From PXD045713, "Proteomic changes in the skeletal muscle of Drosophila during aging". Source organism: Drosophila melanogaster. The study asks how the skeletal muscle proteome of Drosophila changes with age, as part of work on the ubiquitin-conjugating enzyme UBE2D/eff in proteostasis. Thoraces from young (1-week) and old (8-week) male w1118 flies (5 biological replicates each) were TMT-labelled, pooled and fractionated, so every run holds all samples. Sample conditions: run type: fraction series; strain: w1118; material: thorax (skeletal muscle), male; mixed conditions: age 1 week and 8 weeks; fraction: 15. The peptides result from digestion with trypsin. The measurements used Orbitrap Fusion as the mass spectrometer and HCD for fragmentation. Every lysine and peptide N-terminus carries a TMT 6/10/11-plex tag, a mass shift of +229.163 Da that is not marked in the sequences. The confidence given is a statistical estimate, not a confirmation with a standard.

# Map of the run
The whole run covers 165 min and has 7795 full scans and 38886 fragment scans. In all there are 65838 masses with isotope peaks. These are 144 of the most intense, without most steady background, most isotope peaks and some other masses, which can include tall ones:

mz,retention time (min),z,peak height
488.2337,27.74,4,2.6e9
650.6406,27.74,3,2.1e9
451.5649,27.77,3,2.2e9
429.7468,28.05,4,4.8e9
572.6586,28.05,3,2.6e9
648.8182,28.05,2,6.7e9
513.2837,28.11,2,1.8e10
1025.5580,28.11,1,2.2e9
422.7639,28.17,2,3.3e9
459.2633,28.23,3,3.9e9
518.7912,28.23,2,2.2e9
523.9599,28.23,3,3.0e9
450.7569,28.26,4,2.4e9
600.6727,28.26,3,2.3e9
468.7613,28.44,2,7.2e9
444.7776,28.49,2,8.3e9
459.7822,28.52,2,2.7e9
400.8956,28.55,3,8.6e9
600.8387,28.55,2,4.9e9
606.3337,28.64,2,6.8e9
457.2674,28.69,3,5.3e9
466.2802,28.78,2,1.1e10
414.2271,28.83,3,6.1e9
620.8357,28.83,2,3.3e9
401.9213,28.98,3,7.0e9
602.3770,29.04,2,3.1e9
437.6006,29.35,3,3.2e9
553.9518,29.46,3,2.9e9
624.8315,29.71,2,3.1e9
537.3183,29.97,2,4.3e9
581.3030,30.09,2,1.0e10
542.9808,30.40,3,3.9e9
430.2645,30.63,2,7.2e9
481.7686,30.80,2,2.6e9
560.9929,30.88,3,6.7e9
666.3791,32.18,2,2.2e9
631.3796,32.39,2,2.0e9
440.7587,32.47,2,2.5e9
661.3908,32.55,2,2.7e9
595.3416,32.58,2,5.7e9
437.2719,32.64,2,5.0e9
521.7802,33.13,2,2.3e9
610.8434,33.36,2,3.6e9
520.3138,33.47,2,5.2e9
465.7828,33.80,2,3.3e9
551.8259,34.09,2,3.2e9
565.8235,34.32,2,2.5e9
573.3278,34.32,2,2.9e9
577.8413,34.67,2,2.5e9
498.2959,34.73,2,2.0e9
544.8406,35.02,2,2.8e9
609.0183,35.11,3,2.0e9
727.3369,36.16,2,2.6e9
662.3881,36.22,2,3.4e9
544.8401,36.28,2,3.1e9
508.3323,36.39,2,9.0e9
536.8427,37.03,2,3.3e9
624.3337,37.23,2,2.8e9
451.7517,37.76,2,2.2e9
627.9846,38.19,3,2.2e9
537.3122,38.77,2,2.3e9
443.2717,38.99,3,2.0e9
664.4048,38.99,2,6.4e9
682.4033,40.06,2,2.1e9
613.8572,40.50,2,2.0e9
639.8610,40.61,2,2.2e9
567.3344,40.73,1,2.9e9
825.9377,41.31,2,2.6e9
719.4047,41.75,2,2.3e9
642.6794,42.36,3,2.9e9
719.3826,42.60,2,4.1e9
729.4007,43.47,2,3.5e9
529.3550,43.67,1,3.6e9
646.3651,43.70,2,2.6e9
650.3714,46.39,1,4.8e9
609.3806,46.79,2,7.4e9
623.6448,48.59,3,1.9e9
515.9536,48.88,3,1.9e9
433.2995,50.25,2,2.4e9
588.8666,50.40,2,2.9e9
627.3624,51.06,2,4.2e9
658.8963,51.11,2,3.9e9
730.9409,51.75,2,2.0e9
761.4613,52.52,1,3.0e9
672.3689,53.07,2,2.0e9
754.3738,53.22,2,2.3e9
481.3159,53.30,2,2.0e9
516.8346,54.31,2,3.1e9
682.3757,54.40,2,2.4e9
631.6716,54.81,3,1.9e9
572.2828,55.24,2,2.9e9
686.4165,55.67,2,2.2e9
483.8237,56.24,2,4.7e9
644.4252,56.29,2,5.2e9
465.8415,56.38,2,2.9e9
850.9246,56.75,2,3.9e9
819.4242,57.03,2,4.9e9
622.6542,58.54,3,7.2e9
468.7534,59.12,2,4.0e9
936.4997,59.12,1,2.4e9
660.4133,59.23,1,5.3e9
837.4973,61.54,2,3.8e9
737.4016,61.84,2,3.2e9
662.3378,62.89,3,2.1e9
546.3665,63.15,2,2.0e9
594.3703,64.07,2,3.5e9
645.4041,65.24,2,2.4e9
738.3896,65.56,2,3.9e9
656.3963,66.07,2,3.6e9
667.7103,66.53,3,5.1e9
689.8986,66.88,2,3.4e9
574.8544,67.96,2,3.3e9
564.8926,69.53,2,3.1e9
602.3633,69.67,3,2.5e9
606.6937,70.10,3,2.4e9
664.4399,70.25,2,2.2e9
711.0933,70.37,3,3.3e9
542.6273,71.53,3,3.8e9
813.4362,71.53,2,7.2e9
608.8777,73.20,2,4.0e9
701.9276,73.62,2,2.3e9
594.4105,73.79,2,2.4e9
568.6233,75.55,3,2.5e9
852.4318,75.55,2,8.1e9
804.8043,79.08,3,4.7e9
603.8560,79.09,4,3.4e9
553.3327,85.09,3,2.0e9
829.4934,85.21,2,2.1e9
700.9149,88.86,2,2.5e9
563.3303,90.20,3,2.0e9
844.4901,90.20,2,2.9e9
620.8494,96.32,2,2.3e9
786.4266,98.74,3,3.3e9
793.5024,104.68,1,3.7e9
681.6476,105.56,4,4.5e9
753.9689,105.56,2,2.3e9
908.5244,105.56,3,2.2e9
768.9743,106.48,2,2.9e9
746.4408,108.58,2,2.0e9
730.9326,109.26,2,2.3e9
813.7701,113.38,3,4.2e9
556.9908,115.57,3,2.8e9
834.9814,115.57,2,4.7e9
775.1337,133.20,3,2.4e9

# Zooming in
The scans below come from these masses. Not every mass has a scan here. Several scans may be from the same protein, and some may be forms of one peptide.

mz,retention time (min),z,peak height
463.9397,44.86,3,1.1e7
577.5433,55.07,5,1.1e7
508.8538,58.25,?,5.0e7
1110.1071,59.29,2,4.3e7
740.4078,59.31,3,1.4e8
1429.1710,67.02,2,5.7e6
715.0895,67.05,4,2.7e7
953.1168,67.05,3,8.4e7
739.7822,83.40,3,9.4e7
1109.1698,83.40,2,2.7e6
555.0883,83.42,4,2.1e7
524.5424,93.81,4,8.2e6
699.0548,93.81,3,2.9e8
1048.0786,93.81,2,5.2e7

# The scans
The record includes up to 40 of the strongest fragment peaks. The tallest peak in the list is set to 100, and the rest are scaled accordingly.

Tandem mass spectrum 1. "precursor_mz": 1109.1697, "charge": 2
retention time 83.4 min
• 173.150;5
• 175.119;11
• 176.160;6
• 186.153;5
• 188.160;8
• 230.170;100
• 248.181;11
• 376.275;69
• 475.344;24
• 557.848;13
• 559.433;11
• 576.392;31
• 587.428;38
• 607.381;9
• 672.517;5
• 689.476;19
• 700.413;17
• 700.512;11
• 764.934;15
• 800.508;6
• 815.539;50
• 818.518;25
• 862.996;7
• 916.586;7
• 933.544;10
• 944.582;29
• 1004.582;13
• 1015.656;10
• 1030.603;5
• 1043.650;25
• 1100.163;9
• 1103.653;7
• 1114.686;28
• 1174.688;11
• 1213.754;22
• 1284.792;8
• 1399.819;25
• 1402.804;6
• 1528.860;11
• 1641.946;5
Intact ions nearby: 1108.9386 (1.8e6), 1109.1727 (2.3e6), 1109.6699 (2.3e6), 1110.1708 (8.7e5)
Explained peaks:
* 376.275 = y1+ +K
* 475.344 = y2+ +V
* 576.392 = y3+ +T
* 689.476 = y4+ +L
* 818.518 = y5+ +E
* 933.544 = y6+ +D
* 1004.582 = y7+ +A
* 1103.653 = y8+ +V
* 1174.688 = y9+ +A
* 1402.804 = y11+ +EV
* 587.428 = b1+ +K
* 700.512 = b2+ +I
* 815.539 = b3+ +D
* 944.582 = b4+ +E
* 1043.650 = b5+ +V
* 1114.686 = b6+ +A
* 1213.754 = b7+ +V
* 607.381 = b7++
* 1284.792 = b8+ +A
* 1399.819 = b9+ +D
* 700.413 = b9++
* 1528.860 = b10+ +E
* 764.934 = b10++
* 1641.946 = b11+ +L
* 800.508 = y5-H2O+
* 862.996 = b12-H2O++
* 559.433 = a1+
* 672.517 = a2+
* 916.586 = a4+
* 1015.656 = a5+
* 1100.163 = precursor-H2O++
* 230.170 = tag ion
Ranked matches:
- KIDEVAVADELTVK (99%)

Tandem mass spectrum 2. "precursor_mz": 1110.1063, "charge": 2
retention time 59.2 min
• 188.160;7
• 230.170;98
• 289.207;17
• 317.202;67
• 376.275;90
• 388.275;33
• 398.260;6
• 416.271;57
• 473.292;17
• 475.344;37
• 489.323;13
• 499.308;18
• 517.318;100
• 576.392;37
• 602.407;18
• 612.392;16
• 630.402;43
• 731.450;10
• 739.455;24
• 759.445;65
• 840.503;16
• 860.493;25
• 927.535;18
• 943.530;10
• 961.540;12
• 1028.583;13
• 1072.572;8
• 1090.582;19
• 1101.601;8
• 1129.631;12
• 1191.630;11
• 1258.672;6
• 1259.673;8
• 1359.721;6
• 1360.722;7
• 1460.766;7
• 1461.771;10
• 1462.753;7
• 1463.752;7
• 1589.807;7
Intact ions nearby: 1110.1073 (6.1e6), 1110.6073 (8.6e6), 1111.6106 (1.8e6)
Explained peaks:
* 376.275 = y1+ +K
* 475.344 = y2+ +V
* 576.392 = y3+ +T
* 739.455 = y4+ +Y
* 840.503 = y5+ +T
* 927.535 = y6+ +S
* 1028.583 = y7+ +T
* 1129.631 = y8+ +T
* 1258.672 = y9+ +E
* 1359.721 = y10+ +T
* 1460.766 = y11+ +T
* 1589.807 = y12+ +E
* 317.202 = b1+ +S
* 416.271 = b2+ +V
* 517.318 = b3+ +T
* 630.402 = b4+ +I
* 759.445 = b5+ +E
* 860.493 = b6+ +T
* 961.540 = b7+ +T
* 1090.582 = b8+ +E
* 1191.630 = b9+ +T
* 398.260 = b2-H2O+
* 499.308 = b3-H2O+
* 612.392 = b4-H2O+
* 943.530 = b7-H2O+
* 1072.572 = b8-H2O+
* 1462.753 = b12-H2O+
* 289.207 = a1+
* 388.275 = a2+
* 489.323 = a3+
* 602.407 = a4+
* 731.450 = a5+
* 1101.601 = precursor-NH3++
* 230.170 = tag ion
* 1259.673 = y9+ 13C
* 1360.722 = y10+ 13C
* 1461.771 = y11+ 13C
* 1463.752 = b12-H2O+ 13C
Ranked matches:
- SVTIETTETTSTYTVK (99%)

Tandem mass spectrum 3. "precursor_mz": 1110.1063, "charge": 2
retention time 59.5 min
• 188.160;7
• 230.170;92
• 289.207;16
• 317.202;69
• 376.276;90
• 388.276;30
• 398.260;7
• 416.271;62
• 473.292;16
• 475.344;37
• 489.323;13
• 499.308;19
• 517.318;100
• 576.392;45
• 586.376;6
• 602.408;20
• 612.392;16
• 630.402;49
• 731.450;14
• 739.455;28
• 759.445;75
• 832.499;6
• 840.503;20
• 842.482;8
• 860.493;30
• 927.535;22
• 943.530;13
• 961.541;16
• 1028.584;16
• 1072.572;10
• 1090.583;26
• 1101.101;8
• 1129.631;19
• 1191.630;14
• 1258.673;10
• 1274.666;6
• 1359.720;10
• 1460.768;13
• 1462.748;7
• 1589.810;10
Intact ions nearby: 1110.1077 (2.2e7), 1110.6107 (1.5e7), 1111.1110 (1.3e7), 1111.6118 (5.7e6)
Same precursor as scan 2 and at about the same time. Shared peaks include that scan's y5+, y6+, y7+, y8+, y9+, y10+, y11+ and y12+.
Explained peaks:
* 376.276 = y1+ +K
* 475.344 = y2+ +V
* 576.392 = y3+ +T
* 739.455 = y4+ +Y
* 840.503 = y5+ +T
* 927.535 = y6+ +S
* 1028.584 = y7+ +T
* 1129.631 = y8+ +T
* 1258.673 = y9+ +E
* 1359.720 = y10+ +T
* 1460.768 = y11+ +T
* 1589.810 = y12+ +E
* 317.202 = b1+ +S
* 416.271 = b2+ +V
* 517.318 = b3+ +T
* 630.402 = b4+ +I
* 759.445 = b5+ +E
* 860.493 = b6+ +T
* 961.541 = b7+ +T
* 1090.583 = b8+ +E
* 1191.630 = b9+ +T
* 398.260 = b2-H2O+
* 499.308 = b3-H2O+
* 612.392 = b4-H2O+
* 842.482 = b6-H2O+
* 943.530 = b7-H2O+
* 1072.572 = b8-H2O+
* 1274.666 = b10-H2O+
* 1462.748 = b12-H2O+
* 289.207 = a1+
* 388.276 = a2+
* 489.323 = a3+
* 602.408 = a4+
* 731.450 = a5+
* 832.499 = a6+
* 1101.101 = precursor-H2O++
* 230.170 = tag ion
Ranked matches:
- SVTIETTETTSTYTVK (99%)

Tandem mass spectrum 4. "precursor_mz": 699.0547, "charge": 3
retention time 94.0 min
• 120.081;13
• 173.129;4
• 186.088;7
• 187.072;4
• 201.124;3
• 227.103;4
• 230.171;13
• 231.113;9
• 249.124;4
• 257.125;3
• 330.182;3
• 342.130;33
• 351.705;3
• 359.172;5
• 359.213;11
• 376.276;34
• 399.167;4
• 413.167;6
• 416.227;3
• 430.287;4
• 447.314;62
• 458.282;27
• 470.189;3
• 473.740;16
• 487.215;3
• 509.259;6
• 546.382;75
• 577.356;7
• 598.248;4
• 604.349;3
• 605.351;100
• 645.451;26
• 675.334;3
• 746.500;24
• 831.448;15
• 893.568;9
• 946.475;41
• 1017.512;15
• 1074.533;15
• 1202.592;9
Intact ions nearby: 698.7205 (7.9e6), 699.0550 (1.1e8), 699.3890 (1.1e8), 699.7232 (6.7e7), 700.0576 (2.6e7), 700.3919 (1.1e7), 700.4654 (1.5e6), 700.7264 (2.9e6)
Explained peaks:
* 376.276 = y1+ +K
* 447.314 = y2+ +A
* 546.382 = y3+ +V
* 645.451 = y4+ +V
* 746.500 = y5+ +T
* 893.568 = y6+ +F
* 359.213 = b1+ +E
* 458.282 = b2+ +V
* 605.351 = b3+ +F
* 831.448 = b5+ +PE
* 946.475 = b6+ +D
* 1017.512 = b7+ +A
* 1074.533 = b8+ +G
* 1202.592 = b9+ +Q
* 430.287 = a2+
* 577.356 = a3+
* 173.129 = int(TV-CO)
* 186.088 = int(GQ)
* 187.072 = int(DA)
* 201.124 = int(TV)
* 227.103 = int(PE)
* 231.113 = int(FT-H2O)
* 249.124 = int(FT)
* 257.125 = int(AGQ)
* 342.130 = int(PED)
* 413.167 = int(PEDA)
* 470.189 = int(PEDAG)
* 598.248 = int(PEDAGQ)
* 120.081 = imm(F)
* 230.171 = tag ion
Ranked matches:
- EVFPEDAGQFTVVAK (99%)

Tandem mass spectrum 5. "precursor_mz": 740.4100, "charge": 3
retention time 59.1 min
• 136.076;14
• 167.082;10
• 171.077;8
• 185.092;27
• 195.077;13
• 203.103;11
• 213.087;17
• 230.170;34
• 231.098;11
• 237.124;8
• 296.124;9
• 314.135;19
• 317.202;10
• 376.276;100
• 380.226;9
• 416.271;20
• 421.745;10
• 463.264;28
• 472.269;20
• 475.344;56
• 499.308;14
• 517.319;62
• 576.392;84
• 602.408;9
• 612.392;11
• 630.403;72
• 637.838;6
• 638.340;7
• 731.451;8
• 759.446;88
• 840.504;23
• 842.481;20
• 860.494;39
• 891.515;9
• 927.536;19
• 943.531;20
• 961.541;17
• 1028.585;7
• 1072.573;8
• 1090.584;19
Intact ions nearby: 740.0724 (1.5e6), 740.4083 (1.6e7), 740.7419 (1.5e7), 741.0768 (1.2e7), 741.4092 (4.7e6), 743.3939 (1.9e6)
The same neutral mass as scan 2, in a different charge state and at about the same time. The peaks in common include that scan's b7+, b8+, y1+, y2+, y3+, y5+, y6+ and y7+.
Explained peaks:
* 376.276 = y1+ +K
* 475.344 = y2+ +V
* 576.392 = y3+ +T
* 840.504 = y5+ +TY
* 927.536 = y6+ +S
* 1028.585 = y7+ +T
* 317.202 = b1+ +S
* 416.271 = b2+ +V
* 517.319 = b3+ +T
* 630.403 = b4+ +I
* 759.446 = b5+ +E
* 860.494 = b6+ +T
* 961.541 = b7+ +T
* 1090.584 = b8+ +E
* 499.308 = b3-H2O+
* 612.392 = b4-H2O+
* 842.481 = b6-H2O+
* 943.531 = b7-H2O+
* 1072.573 = b8-H2O+
* 602.408 = a4+
* 731.451 = a5+
* 185.092 = int(TT-H2O)
* 203.103 = int(TT)
* 213.087 = int(ET-H2O)
* 231.098 = int(ET)
* 136.076 = imm(Y)
* 230.170 = tag ion
Ranked matches:
- SVTIETTETTSTYTVK (99%)

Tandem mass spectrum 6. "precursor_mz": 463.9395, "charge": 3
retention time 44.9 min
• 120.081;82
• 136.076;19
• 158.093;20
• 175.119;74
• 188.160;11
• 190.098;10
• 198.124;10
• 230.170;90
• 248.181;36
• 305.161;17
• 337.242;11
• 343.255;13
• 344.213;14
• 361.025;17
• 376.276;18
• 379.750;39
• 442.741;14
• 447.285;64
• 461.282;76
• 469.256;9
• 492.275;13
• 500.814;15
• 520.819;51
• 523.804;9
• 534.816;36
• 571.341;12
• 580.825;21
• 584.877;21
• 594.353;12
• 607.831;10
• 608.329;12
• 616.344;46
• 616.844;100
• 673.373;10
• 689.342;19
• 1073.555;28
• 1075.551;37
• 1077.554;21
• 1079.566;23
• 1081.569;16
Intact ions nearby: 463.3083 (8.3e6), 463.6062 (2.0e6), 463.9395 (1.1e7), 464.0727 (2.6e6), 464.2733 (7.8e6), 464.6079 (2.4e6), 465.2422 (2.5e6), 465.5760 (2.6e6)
Explained peaks:
* 175.119 = y1+ +R
* 469.256 = y3+ +FF
* 689.342 = y5+ +GY
* 523.804 = y6++ +K
* 344.213 = b1+ +N
* 379.750 = b3++ +KG
* 461.282 = b4++ +Y
* 534.816 = b5++ +F
* 158.093 = y1-NH3+
* 305.161 = y2-NH3+
* 120.081 = imm(F)
* 136.076 = imm(Y)
* 230.170 = tag ion
Ranked matches:
- NKGYFFR (99%)

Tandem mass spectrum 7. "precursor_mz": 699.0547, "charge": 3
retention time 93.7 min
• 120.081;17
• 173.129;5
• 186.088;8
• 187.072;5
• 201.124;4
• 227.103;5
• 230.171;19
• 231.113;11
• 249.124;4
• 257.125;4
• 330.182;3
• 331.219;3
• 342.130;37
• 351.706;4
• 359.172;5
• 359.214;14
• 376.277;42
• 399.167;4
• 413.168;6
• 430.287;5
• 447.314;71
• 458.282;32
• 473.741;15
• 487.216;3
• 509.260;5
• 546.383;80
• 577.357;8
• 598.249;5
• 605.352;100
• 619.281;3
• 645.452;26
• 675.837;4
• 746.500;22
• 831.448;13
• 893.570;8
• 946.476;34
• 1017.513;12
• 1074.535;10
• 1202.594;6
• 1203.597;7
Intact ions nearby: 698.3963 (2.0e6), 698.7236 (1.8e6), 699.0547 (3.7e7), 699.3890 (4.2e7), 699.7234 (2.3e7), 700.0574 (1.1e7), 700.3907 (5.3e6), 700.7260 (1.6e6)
The same precursor as scan 4 and at about the same time. The peaks in common include scan 4's b8+, b9+, y1+, y2+, y3+, y4+, y5+ and y6+.
Explained peaks:
* 376.277 = y1+ +K
* 447.314 = y2+ +A
* 546.383 = y3+ +V
* 645.452 = y4+ +V
* 746.500 = y5+ +T
* 893.570 = y6+ +F
* 359.214 = b1+ +E
* 458.282 = b2+ +V
* 605.352 = b3+ +F
* 831.448 = b5+ +PE
* 946.476 = b6+ +D
* 1017.513 = b7+ +A
* 1074.535 = b8+ +G
* 1202.594 = b9+ +Q
* 331.219 = a1+
* 430.287 = a2+
* 577.357 = a3+
* 173.129 = int(TV-CO)
* 186.088 = int(GQ)
* 187.072 = int(DA)
* 201.124 = int(TV)
* 227.103 = int(PE)
* 231.113 = int(FT-H2O)
* 249.124 = int(FT)
* 257.125 = int(AGQ)
* 342.130 = int(PED)
* 413.168 = int(PEDA)
* 598.249 = int(PEDAGQ)
* 120.081 = imm(F)
* 230.171 = tag ion
* 1203.597 = b9+ 13C
Ranked matches:
- EVFPEDAGQFTVVAK (99%)

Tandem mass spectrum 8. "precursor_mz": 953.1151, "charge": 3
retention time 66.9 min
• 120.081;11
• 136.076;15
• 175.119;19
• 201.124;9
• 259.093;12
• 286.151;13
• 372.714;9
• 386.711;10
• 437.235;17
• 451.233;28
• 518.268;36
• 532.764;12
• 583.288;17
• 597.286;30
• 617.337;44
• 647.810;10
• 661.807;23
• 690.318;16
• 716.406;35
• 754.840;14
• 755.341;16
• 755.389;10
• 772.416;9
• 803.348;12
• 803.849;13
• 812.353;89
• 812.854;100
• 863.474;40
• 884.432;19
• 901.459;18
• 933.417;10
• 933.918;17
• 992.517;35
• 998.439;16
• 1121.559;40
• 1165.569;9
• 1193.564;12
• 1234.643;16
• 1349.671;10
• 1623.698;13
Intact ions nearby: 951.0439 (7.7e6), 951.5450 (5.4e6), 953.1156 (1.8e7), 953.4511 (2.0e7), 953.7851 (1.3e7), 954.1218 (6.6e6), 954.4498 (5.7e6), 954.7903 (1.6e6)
Explained peaks:
* 175.119 = y1+ +R
* 518.268 = y4+ +SQQ
* 617.337 = y5+ +V
* 716.406 = y6+ +V
* 863.474 = y7+ +F
* 992.517 = y8+ +E
* 1121.559 = y9+ +E
* 1234.643 = y10+ +I
* 1349.671 = y11+ +D
* 772.416 = b4+
* 386.711 = b4++
* 901.459 = b5+ +E
* 451.233 = b5++
* 532.764 = b6++ +Y
* 1193.564 = b7+ +E
* 597.286 = b7++
* 661.807 = b8++ +E
* 690.318 = b9++ +G
* 754.840 = b10++ +E
* 1623.698 = b11+ +D
* 812.353 = b11++
* 933.417 = b13++ +IE
* 286.151 = y2-NH3+
* 755.389 = b4-NH3+
* 884.432 = b5-NH3+
* 803.348 = b11-H2O++
* 1165.569 = a7+
* 259.093 = int(EE)
* 120.081 = imm(F)
* 136.076 = imm(Y)
* 755.341 = b10++ 13C
* 803.849 = b11-H2O++ 13C
* 812.854 = b11++ 13C
* 933.918 = b13++ 13C
Ranked matches:
- RQEEEYEEGEDIEEFVVSQQR (99%)

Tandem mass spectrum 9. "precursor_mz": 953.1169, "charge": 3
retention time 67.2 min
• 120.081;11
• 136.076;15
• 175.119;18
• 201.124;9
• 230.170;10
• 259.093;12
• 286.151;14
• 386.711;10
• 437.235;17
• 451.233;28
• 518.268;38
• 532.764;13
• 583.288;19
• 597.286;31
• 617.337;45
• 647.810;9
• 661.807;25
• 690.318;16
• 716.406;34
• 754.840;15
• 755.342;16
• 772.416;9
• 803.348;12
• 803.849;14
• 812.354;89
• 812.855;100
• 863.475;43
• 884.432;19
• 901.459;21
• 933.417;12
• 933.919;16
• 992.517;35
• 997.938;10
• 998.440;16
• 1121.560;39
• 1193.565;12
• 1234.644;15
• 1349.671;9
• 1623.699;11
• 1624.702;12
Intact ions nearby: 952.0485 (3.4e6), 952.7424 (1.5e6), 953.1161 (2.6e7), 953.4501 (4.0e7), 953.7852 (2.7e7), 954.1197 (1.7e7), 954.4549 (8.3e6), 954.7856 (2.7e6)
Same precursor as scan 8 and at about the same time. The peaks in common include scan 8's y4+, y5+, y6+, y7+, y8+, y9+, y10+ and y11+.
Explained peaks:
* 175.119 = y1+ +R
* 518.268 = y4+ +SQQ
* 617.337 = y5+ +V
* 716.406 = y6+ +V
* 863.475 = y7+ +F
* 992.517 = y8+ +E
* 1121.560 = y9+ +E
* 1234.644 = y10+ +I
* 1349.671 = y11+ +D
* 772.416 = b4+
* 386.711 = b4++
* 901.459 = b5+ +E
* 451.233 = b5++
* 532.764 = b6++ +Y
* 1193.565 = b7+ +E
* 597.286 = b7++
* 661.807 = b8++ +E
* 690.318 = b9++ +G
* 754.840 = b10++ +E
* 1623.699 = b11+ +D
* 812.354 = b11++
* 933.417 = b13++ +IE
* 997.938 = b14++ +E
* 286.151 = y2-NH3+
* 884.432 = b5-NH3+
* 803.348 = b11-H2O++
* 259.093 = int(EE)
* 120.081 = imm(F)
* 136.076 = imm(Y)
* 230.170 = tag ion
* 755.342 = b10++ 13C
* 803.849 = b11-H2O++ 13C
* 812.855 = b11++ 13C
* 933.919 = b13++ 13C
* 998.440 = b14++ 13C
* 1624.702 = b11+ 13C
Ranked matches:
- RQEEEYEEGEDIEEFVVSQQR (99%)

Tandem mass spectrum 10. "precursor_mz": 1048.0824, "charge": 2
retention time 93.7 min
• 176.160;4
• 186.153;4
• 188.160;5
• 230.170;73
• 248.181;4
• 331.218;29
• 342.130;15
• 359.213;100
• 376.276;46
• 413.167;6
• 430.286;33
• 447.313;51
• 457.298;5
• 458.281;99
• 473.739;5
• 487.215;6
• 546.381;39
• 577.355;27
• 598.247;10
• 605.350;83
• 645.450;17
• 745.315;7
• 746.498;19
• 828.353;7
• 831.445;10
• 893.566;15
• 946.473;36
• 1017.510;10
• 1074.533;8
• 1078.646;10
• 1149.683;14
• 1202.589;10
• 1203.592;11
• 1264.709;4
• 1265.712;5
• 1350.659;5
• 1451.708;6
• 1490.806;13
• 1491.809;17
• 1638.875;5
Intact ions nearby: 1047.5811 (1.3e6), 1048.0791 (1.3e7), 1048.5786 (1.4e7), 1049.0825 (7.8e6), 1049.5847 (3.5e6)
Same neutral mass as scan 4, in a different charge state and at about the same time. Shared peaks include that scan's b8+, b9+, y1+, y2+, y3+, y4+, y5+ and y6+.
Explained peaks:
* 376.276 = y1+ +K
* 447.313 = y2+ +A
* 546.381 = y3+ +V
* 645.450 = y4+ +V
* 746.498 = y5+ +T
* 893.566 = y6+ +F
* 1078.646 = y8+ +GQ
* 1149.683 = y9+ +A
* 1264.709 = y10+ +D
* 1490.806 = y12+ +PE
* 359.213 = b1+ +E
* 458.281 = b2+ +V
* 605.350 = b3+ +F
* 831.445 = b5+ +PE
* 946.473 = b6+ +D
* 1017.510 = b7+ +A
* 1074.533 = b8+ +G
* 1202.589 = b9+ +Q
* 331.218 = a1+
* 430.286 = a2+
* 577.355 = a3+
* 342.130 = int(PED)
* 413.167 = int(PEDA)
* 598.247 = int(PEDAGQ)
* 230.170 = tag ion
* 1203.592 = b9+ 13C
* 1265.712 = y10+ 13C
* 1491.809 = y12+ 13C
Ranked matches:
- EVFPEDAGQFTVVAK (99%)

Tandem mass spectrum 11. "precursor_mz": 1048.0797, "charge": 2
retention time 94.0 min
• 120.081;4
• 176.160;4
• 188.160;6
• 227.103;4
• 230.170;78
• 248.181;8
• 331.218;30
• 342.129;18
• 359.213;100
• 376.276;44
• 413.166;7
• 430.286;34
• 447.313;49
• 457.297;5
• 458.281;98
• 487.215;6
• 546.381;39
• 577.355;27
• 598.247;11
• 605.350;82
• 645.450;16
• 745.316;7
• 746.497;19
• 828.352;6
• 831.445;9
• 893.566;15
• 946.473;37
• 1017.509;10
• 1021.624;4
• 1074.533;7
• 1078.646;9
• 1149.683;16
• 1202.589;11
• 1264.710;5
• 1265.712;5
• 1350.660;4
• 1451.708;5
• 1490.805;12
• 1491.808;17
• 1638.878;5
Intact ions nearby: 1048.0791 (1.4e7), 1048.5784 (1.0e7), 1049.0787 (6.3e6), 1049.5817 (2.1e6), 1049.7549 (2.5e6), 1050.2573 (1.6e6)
Same neutral mass as scan 4, in a different charge state and at about the same time. Recurring here: scan 4's b8+, b9+, y1+, y2+, y3+, y4+, y5+ and y6+.
Explained peaks:
* 376.276 = y1+ +K
* 447.313 = y2+ +A
* 546.381 = y3+ +V
* 645.450 = y4+ +V
* 746.497 = y5+ +T
* 893.566 = y6+ +F
* 1021.624 = y7+ +Q
* 1078.646 = y8+ +G
* 1149.683 = y9+ +A
* 1264.710 = y10+ +D
* 1490.805 = y12+ +PE
* 359.213 = b1+ +E
* 458.281 = b2+ +V
* 605.350 = b3+ +F
* 831.445 = b5+ +PE
* 946.473 = b6+ +D
* 1017.509 = b7+ +A
* 1074.533 = b8+ +G
* 1202.589 = b9+ +Q
* 331.218 = a1+
* 430.286 = a2+
* 577.355 = a3+
* 227.103 = int(PE)
* 342.129 = int(PED)
* 413.166 = int(PEDA)
* 598.247 = int(PEDAGQ)
* 120.081 = imm(F)
* 230.170 = tag ion
* 1265.712 = y10+ 13C
* 1491.808 = y12+ 13C
Ranked matches:
- EVFPEDAGQFTVVAK (99%)

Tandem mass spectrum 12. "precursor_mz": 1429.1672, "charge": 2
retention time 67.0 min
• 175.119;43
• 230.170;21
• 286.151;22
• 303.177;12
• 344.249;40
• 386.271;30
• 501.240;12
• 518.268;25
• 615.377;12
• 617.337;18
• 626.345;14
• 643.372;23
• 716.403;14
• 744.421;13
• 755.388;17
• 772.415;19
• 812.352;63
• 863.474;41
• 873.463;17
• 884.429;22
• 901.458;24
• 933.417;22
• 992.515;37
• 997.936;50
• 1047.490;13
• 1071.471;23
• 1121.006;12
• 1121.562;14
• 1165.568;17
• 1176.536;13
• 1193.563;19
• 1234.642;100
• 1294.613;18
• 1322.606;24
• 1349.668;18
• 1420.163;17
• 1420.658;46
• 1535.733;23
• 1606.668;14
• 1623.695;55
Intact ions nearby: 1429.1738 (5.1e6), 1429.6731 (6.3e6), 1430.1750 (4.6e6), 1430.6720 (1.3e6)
The same neutral mass as scan 8, at another charge and at about the same time. Recurring here: that scan's y4+, y5+, y6+, y7+, y8+, y9+, y10+ and y11+.
Explained peaks:
* 175.119 = y1+ +R
* 303.177 = y2+ +Q
* 518.268 = y4+ +SQ
* 617.337 = y5+ +V
* 716.403 = y6+ +V
* 863.474 = y7+ +F
* 992.515 = y8+ +E
* 1121.562 = y9+ +E
* 1234.642 = y10+ +I
* 1349.668 = y11+ +D
* 1535.733 = y13+ +GE
* 386.271 = b1+ +R
* 643.372 = b3+ +QE
* 772.415 = b4+ +E
* 901.458 = b5+ +E
* 1193.563 = b7+ +YE
* 1322.606 = b8+ +E
* 1623.695 = b11+ +GED
* 812.352 = b11++
* 933.417 = b13++ +IE
* 997.936 = b14++ +E
* 1071.471 = b15++ +F
* 1121.006 = b16++ +V
* 286.151 = y2-NH3+
* 501.240 = y4-NH3+
* 626.345 = b3-NH3+
* 755.388 = b4-NH3+
* 884.429 = b5-NH3+
* 1047.490 = b6-NH3+
* 1176.536 = b7-NH3+
* 1606.668 = b11-NH3+
* 615.377 = a3+
* 744.421 = a4+
* 873.463 = a5+
* 1165.568 = a7+
* 1294.613 = a8+
* 1420.163 = precursor-H2O++
* 1420.658 = precursor-NH3++
* 230.170 = tag ion
Ranked matches:
- RQEEEYEEGEDIEEFVVSQQR (99%)

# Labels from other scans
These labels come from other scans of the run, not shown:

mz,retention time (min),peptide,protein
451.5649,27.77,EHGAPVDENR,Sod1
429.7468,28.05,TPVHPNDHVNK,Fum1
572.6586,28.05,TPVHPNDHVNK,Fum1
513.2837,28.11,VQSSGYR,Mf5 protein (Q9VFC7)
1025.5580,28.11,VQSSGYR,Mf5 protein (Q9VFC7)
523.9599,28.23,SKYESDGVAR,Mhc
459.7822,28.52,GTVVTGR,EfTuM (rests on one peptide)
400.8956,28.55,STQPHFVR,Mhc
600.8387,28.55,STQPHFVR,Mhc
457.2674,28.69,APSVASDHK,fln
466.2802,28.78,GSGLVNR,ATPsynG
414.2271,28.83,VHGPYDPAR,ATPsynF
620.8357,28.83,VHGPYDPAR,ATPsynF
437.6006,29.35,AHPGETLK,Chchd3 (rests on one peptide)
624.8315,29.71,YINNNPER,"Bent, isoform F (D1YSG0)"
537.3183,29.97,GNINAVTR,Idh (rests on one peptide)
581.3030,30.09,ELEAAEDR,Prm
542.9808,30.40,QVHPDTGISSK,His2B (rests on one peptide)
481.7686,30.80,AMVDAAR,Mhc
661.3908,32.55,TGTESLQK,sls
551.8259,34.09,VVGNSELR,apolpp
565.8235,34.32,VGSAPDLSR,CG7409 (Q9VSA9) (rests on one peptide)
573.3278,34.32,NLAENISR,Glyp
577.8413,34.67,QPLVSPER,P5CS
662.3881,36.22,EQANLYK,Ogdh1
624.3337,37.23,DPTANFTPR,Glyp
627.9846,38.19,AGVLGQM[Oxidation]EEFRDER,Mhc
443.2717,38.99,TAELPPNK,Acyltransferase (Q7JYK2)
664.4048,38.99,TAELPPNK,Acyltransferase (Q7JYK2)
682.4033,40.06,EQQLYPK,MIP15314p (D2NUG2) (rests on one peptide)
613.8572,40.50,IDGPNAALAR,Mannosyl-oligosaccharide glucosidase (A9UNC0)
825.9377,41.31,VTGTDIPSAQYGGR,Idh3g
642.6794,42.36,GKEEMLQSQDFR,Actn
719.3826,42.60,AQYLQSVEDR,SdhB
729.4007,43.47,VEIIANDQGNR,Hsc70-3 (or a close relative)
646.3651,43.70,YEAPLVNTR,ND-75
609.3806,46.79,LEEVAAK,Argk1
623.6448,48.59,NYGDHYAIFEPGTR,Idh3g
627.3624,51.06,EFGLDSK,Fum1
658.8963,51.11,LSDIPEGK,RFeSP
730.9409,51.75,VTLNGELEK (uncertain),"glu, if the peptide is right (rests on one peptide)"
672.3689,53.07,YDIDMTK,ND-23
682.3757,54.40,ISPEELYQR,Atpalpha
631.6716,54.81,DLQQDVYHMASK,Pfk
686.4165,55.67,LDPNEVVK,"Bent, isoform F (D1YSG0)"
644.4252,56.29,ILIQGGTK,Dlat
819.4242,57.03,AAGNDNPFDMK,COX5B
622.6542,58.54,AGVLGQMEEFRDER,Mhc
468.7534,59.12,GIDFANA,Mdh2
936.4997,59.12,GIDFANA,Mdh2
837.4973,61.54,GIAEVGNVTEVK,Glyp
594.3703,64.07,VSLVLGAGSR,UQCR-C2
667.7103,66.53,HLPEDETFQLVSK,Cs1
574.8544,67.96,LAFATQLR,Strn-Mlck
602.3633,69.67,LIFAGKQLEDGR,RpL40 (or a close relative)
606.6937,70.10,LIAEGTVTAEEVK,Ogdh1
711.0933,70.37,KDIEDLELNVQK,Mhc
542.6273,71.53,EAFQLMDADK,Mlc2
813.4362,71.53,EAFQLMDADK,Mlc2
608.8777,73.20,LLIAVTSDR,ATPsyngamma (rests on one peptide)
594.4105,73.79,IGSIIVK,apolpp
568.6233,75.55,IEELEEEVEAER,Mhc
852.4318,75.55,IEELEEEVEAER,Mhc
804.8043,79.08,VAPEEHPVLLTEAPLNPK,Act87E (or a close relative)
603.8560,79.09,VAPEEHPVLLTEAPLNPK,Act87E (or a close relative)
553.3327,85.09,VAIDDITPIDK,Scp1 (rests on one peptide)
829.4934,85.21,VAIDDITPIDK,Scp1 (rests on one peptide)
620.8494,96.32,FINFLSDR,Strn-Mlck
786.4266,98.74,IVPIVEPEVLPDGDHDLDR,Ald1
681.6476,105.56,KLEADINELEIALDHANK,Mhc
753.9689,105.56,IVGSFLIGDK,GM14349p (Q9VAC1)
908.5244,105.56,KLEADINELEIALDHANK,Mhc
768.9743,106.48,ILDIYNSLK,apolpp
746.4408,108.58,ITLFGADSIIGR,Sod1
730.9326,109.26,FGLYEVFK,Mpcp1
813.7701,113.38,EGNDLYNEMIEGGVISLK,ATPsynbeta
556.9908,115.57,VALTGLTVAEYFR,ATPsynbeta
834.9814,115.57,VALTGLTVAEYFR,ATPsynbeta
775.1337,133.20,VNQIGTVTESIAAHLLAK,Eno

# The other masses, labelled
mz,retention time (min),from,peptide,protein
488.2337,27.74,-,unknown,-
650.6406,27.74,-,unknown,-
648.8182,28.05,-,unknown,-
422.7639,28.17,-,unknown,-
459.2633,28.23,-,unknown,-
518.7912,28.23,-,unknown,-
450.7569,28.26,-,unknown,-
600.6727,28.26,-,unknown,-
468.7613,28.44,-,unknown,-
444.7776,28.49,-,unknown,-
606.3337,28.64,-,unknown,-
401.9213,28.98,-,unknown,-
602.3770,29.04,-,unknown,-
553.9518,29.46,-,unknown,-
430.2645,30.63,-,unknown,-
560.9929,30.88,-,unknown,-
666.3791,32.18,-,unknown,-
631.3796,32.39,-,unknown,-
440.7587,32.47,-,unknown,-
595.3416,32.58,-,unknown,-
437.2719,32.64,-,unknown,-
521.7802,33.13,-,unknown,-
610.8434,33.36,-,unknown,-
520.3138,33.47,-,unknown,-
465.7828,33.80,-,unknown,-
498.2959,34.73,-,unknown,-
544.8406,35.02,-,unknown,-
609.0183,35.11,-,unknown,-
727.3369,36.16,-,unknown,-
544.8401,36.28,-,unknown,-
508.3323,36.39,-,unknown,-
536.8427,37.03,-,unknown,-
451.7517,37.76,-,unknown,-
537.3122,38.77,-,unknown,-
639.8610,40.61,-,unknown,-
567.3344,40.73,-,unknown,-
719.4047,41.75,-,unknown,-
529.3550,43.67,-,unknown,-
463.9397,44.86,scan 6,NKGYFFR,sls
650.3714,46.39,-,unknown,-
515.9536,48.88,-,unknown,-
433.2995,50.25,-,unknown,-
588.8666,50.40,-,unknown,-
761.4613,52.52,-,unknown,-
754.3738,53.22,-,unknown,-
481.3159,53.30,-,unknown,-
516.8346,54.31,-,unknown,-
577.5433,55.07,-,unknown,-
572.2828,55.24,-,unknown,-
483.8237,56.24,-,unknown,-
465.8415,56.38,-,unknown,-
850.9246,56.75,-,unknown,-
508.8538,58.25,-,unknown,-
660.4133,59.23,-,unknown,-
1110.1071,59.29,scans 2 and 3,SVTIETTETTSTYTVK,sls
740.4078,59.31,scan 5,SVTIETTETTSTYTVK,sls
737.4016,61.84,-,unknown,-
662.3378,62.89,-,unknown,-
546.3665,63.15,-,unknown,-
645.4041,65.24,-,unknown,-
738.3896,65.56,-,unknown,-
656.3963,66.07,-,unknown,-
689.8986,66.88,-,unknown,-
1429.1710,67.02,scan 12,RQEEEYEEGEDIEEFVVSQQR,sls
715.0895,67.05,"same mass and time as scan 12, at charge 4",RQEEEYEEGEDIEEFVVSQQR,sls
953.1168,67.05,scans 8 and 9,RQEEEYEEGEDIEEFVVSQQR,sls
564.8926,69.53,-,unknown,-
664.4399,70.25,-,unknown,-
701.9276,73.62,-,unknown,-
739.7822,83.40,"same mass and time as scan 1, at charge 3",KIDEVAVADELTVK,sls
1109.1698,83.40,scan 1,KIDEVAVADELTVK,sls
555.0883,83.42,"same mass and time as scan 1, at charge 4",KIDEVAVADELTVK,sls
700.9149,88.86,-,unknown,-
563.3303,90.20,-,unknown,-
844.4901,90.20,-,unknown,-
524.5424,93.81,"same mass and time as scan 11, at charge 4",EVFPEDAGQFTVVAK,sls
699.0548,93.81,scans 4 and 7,EVFPEDAGQFTVVAK,sls
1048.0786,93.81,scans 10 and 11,EVFPEDAGQFTVVAK,sls
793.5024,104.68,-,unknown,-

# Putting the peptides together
- Scans 1, 2, 3, 4, 5, 6, 7, 8, 9, 10, 11 and 12: 5 peptides of Titin (sls, Q9I7U4). These scans cover residues 16005-16018, 16180-16200, 16563-16577, 17610-17625 and 17826-17832 of its 18141 residues.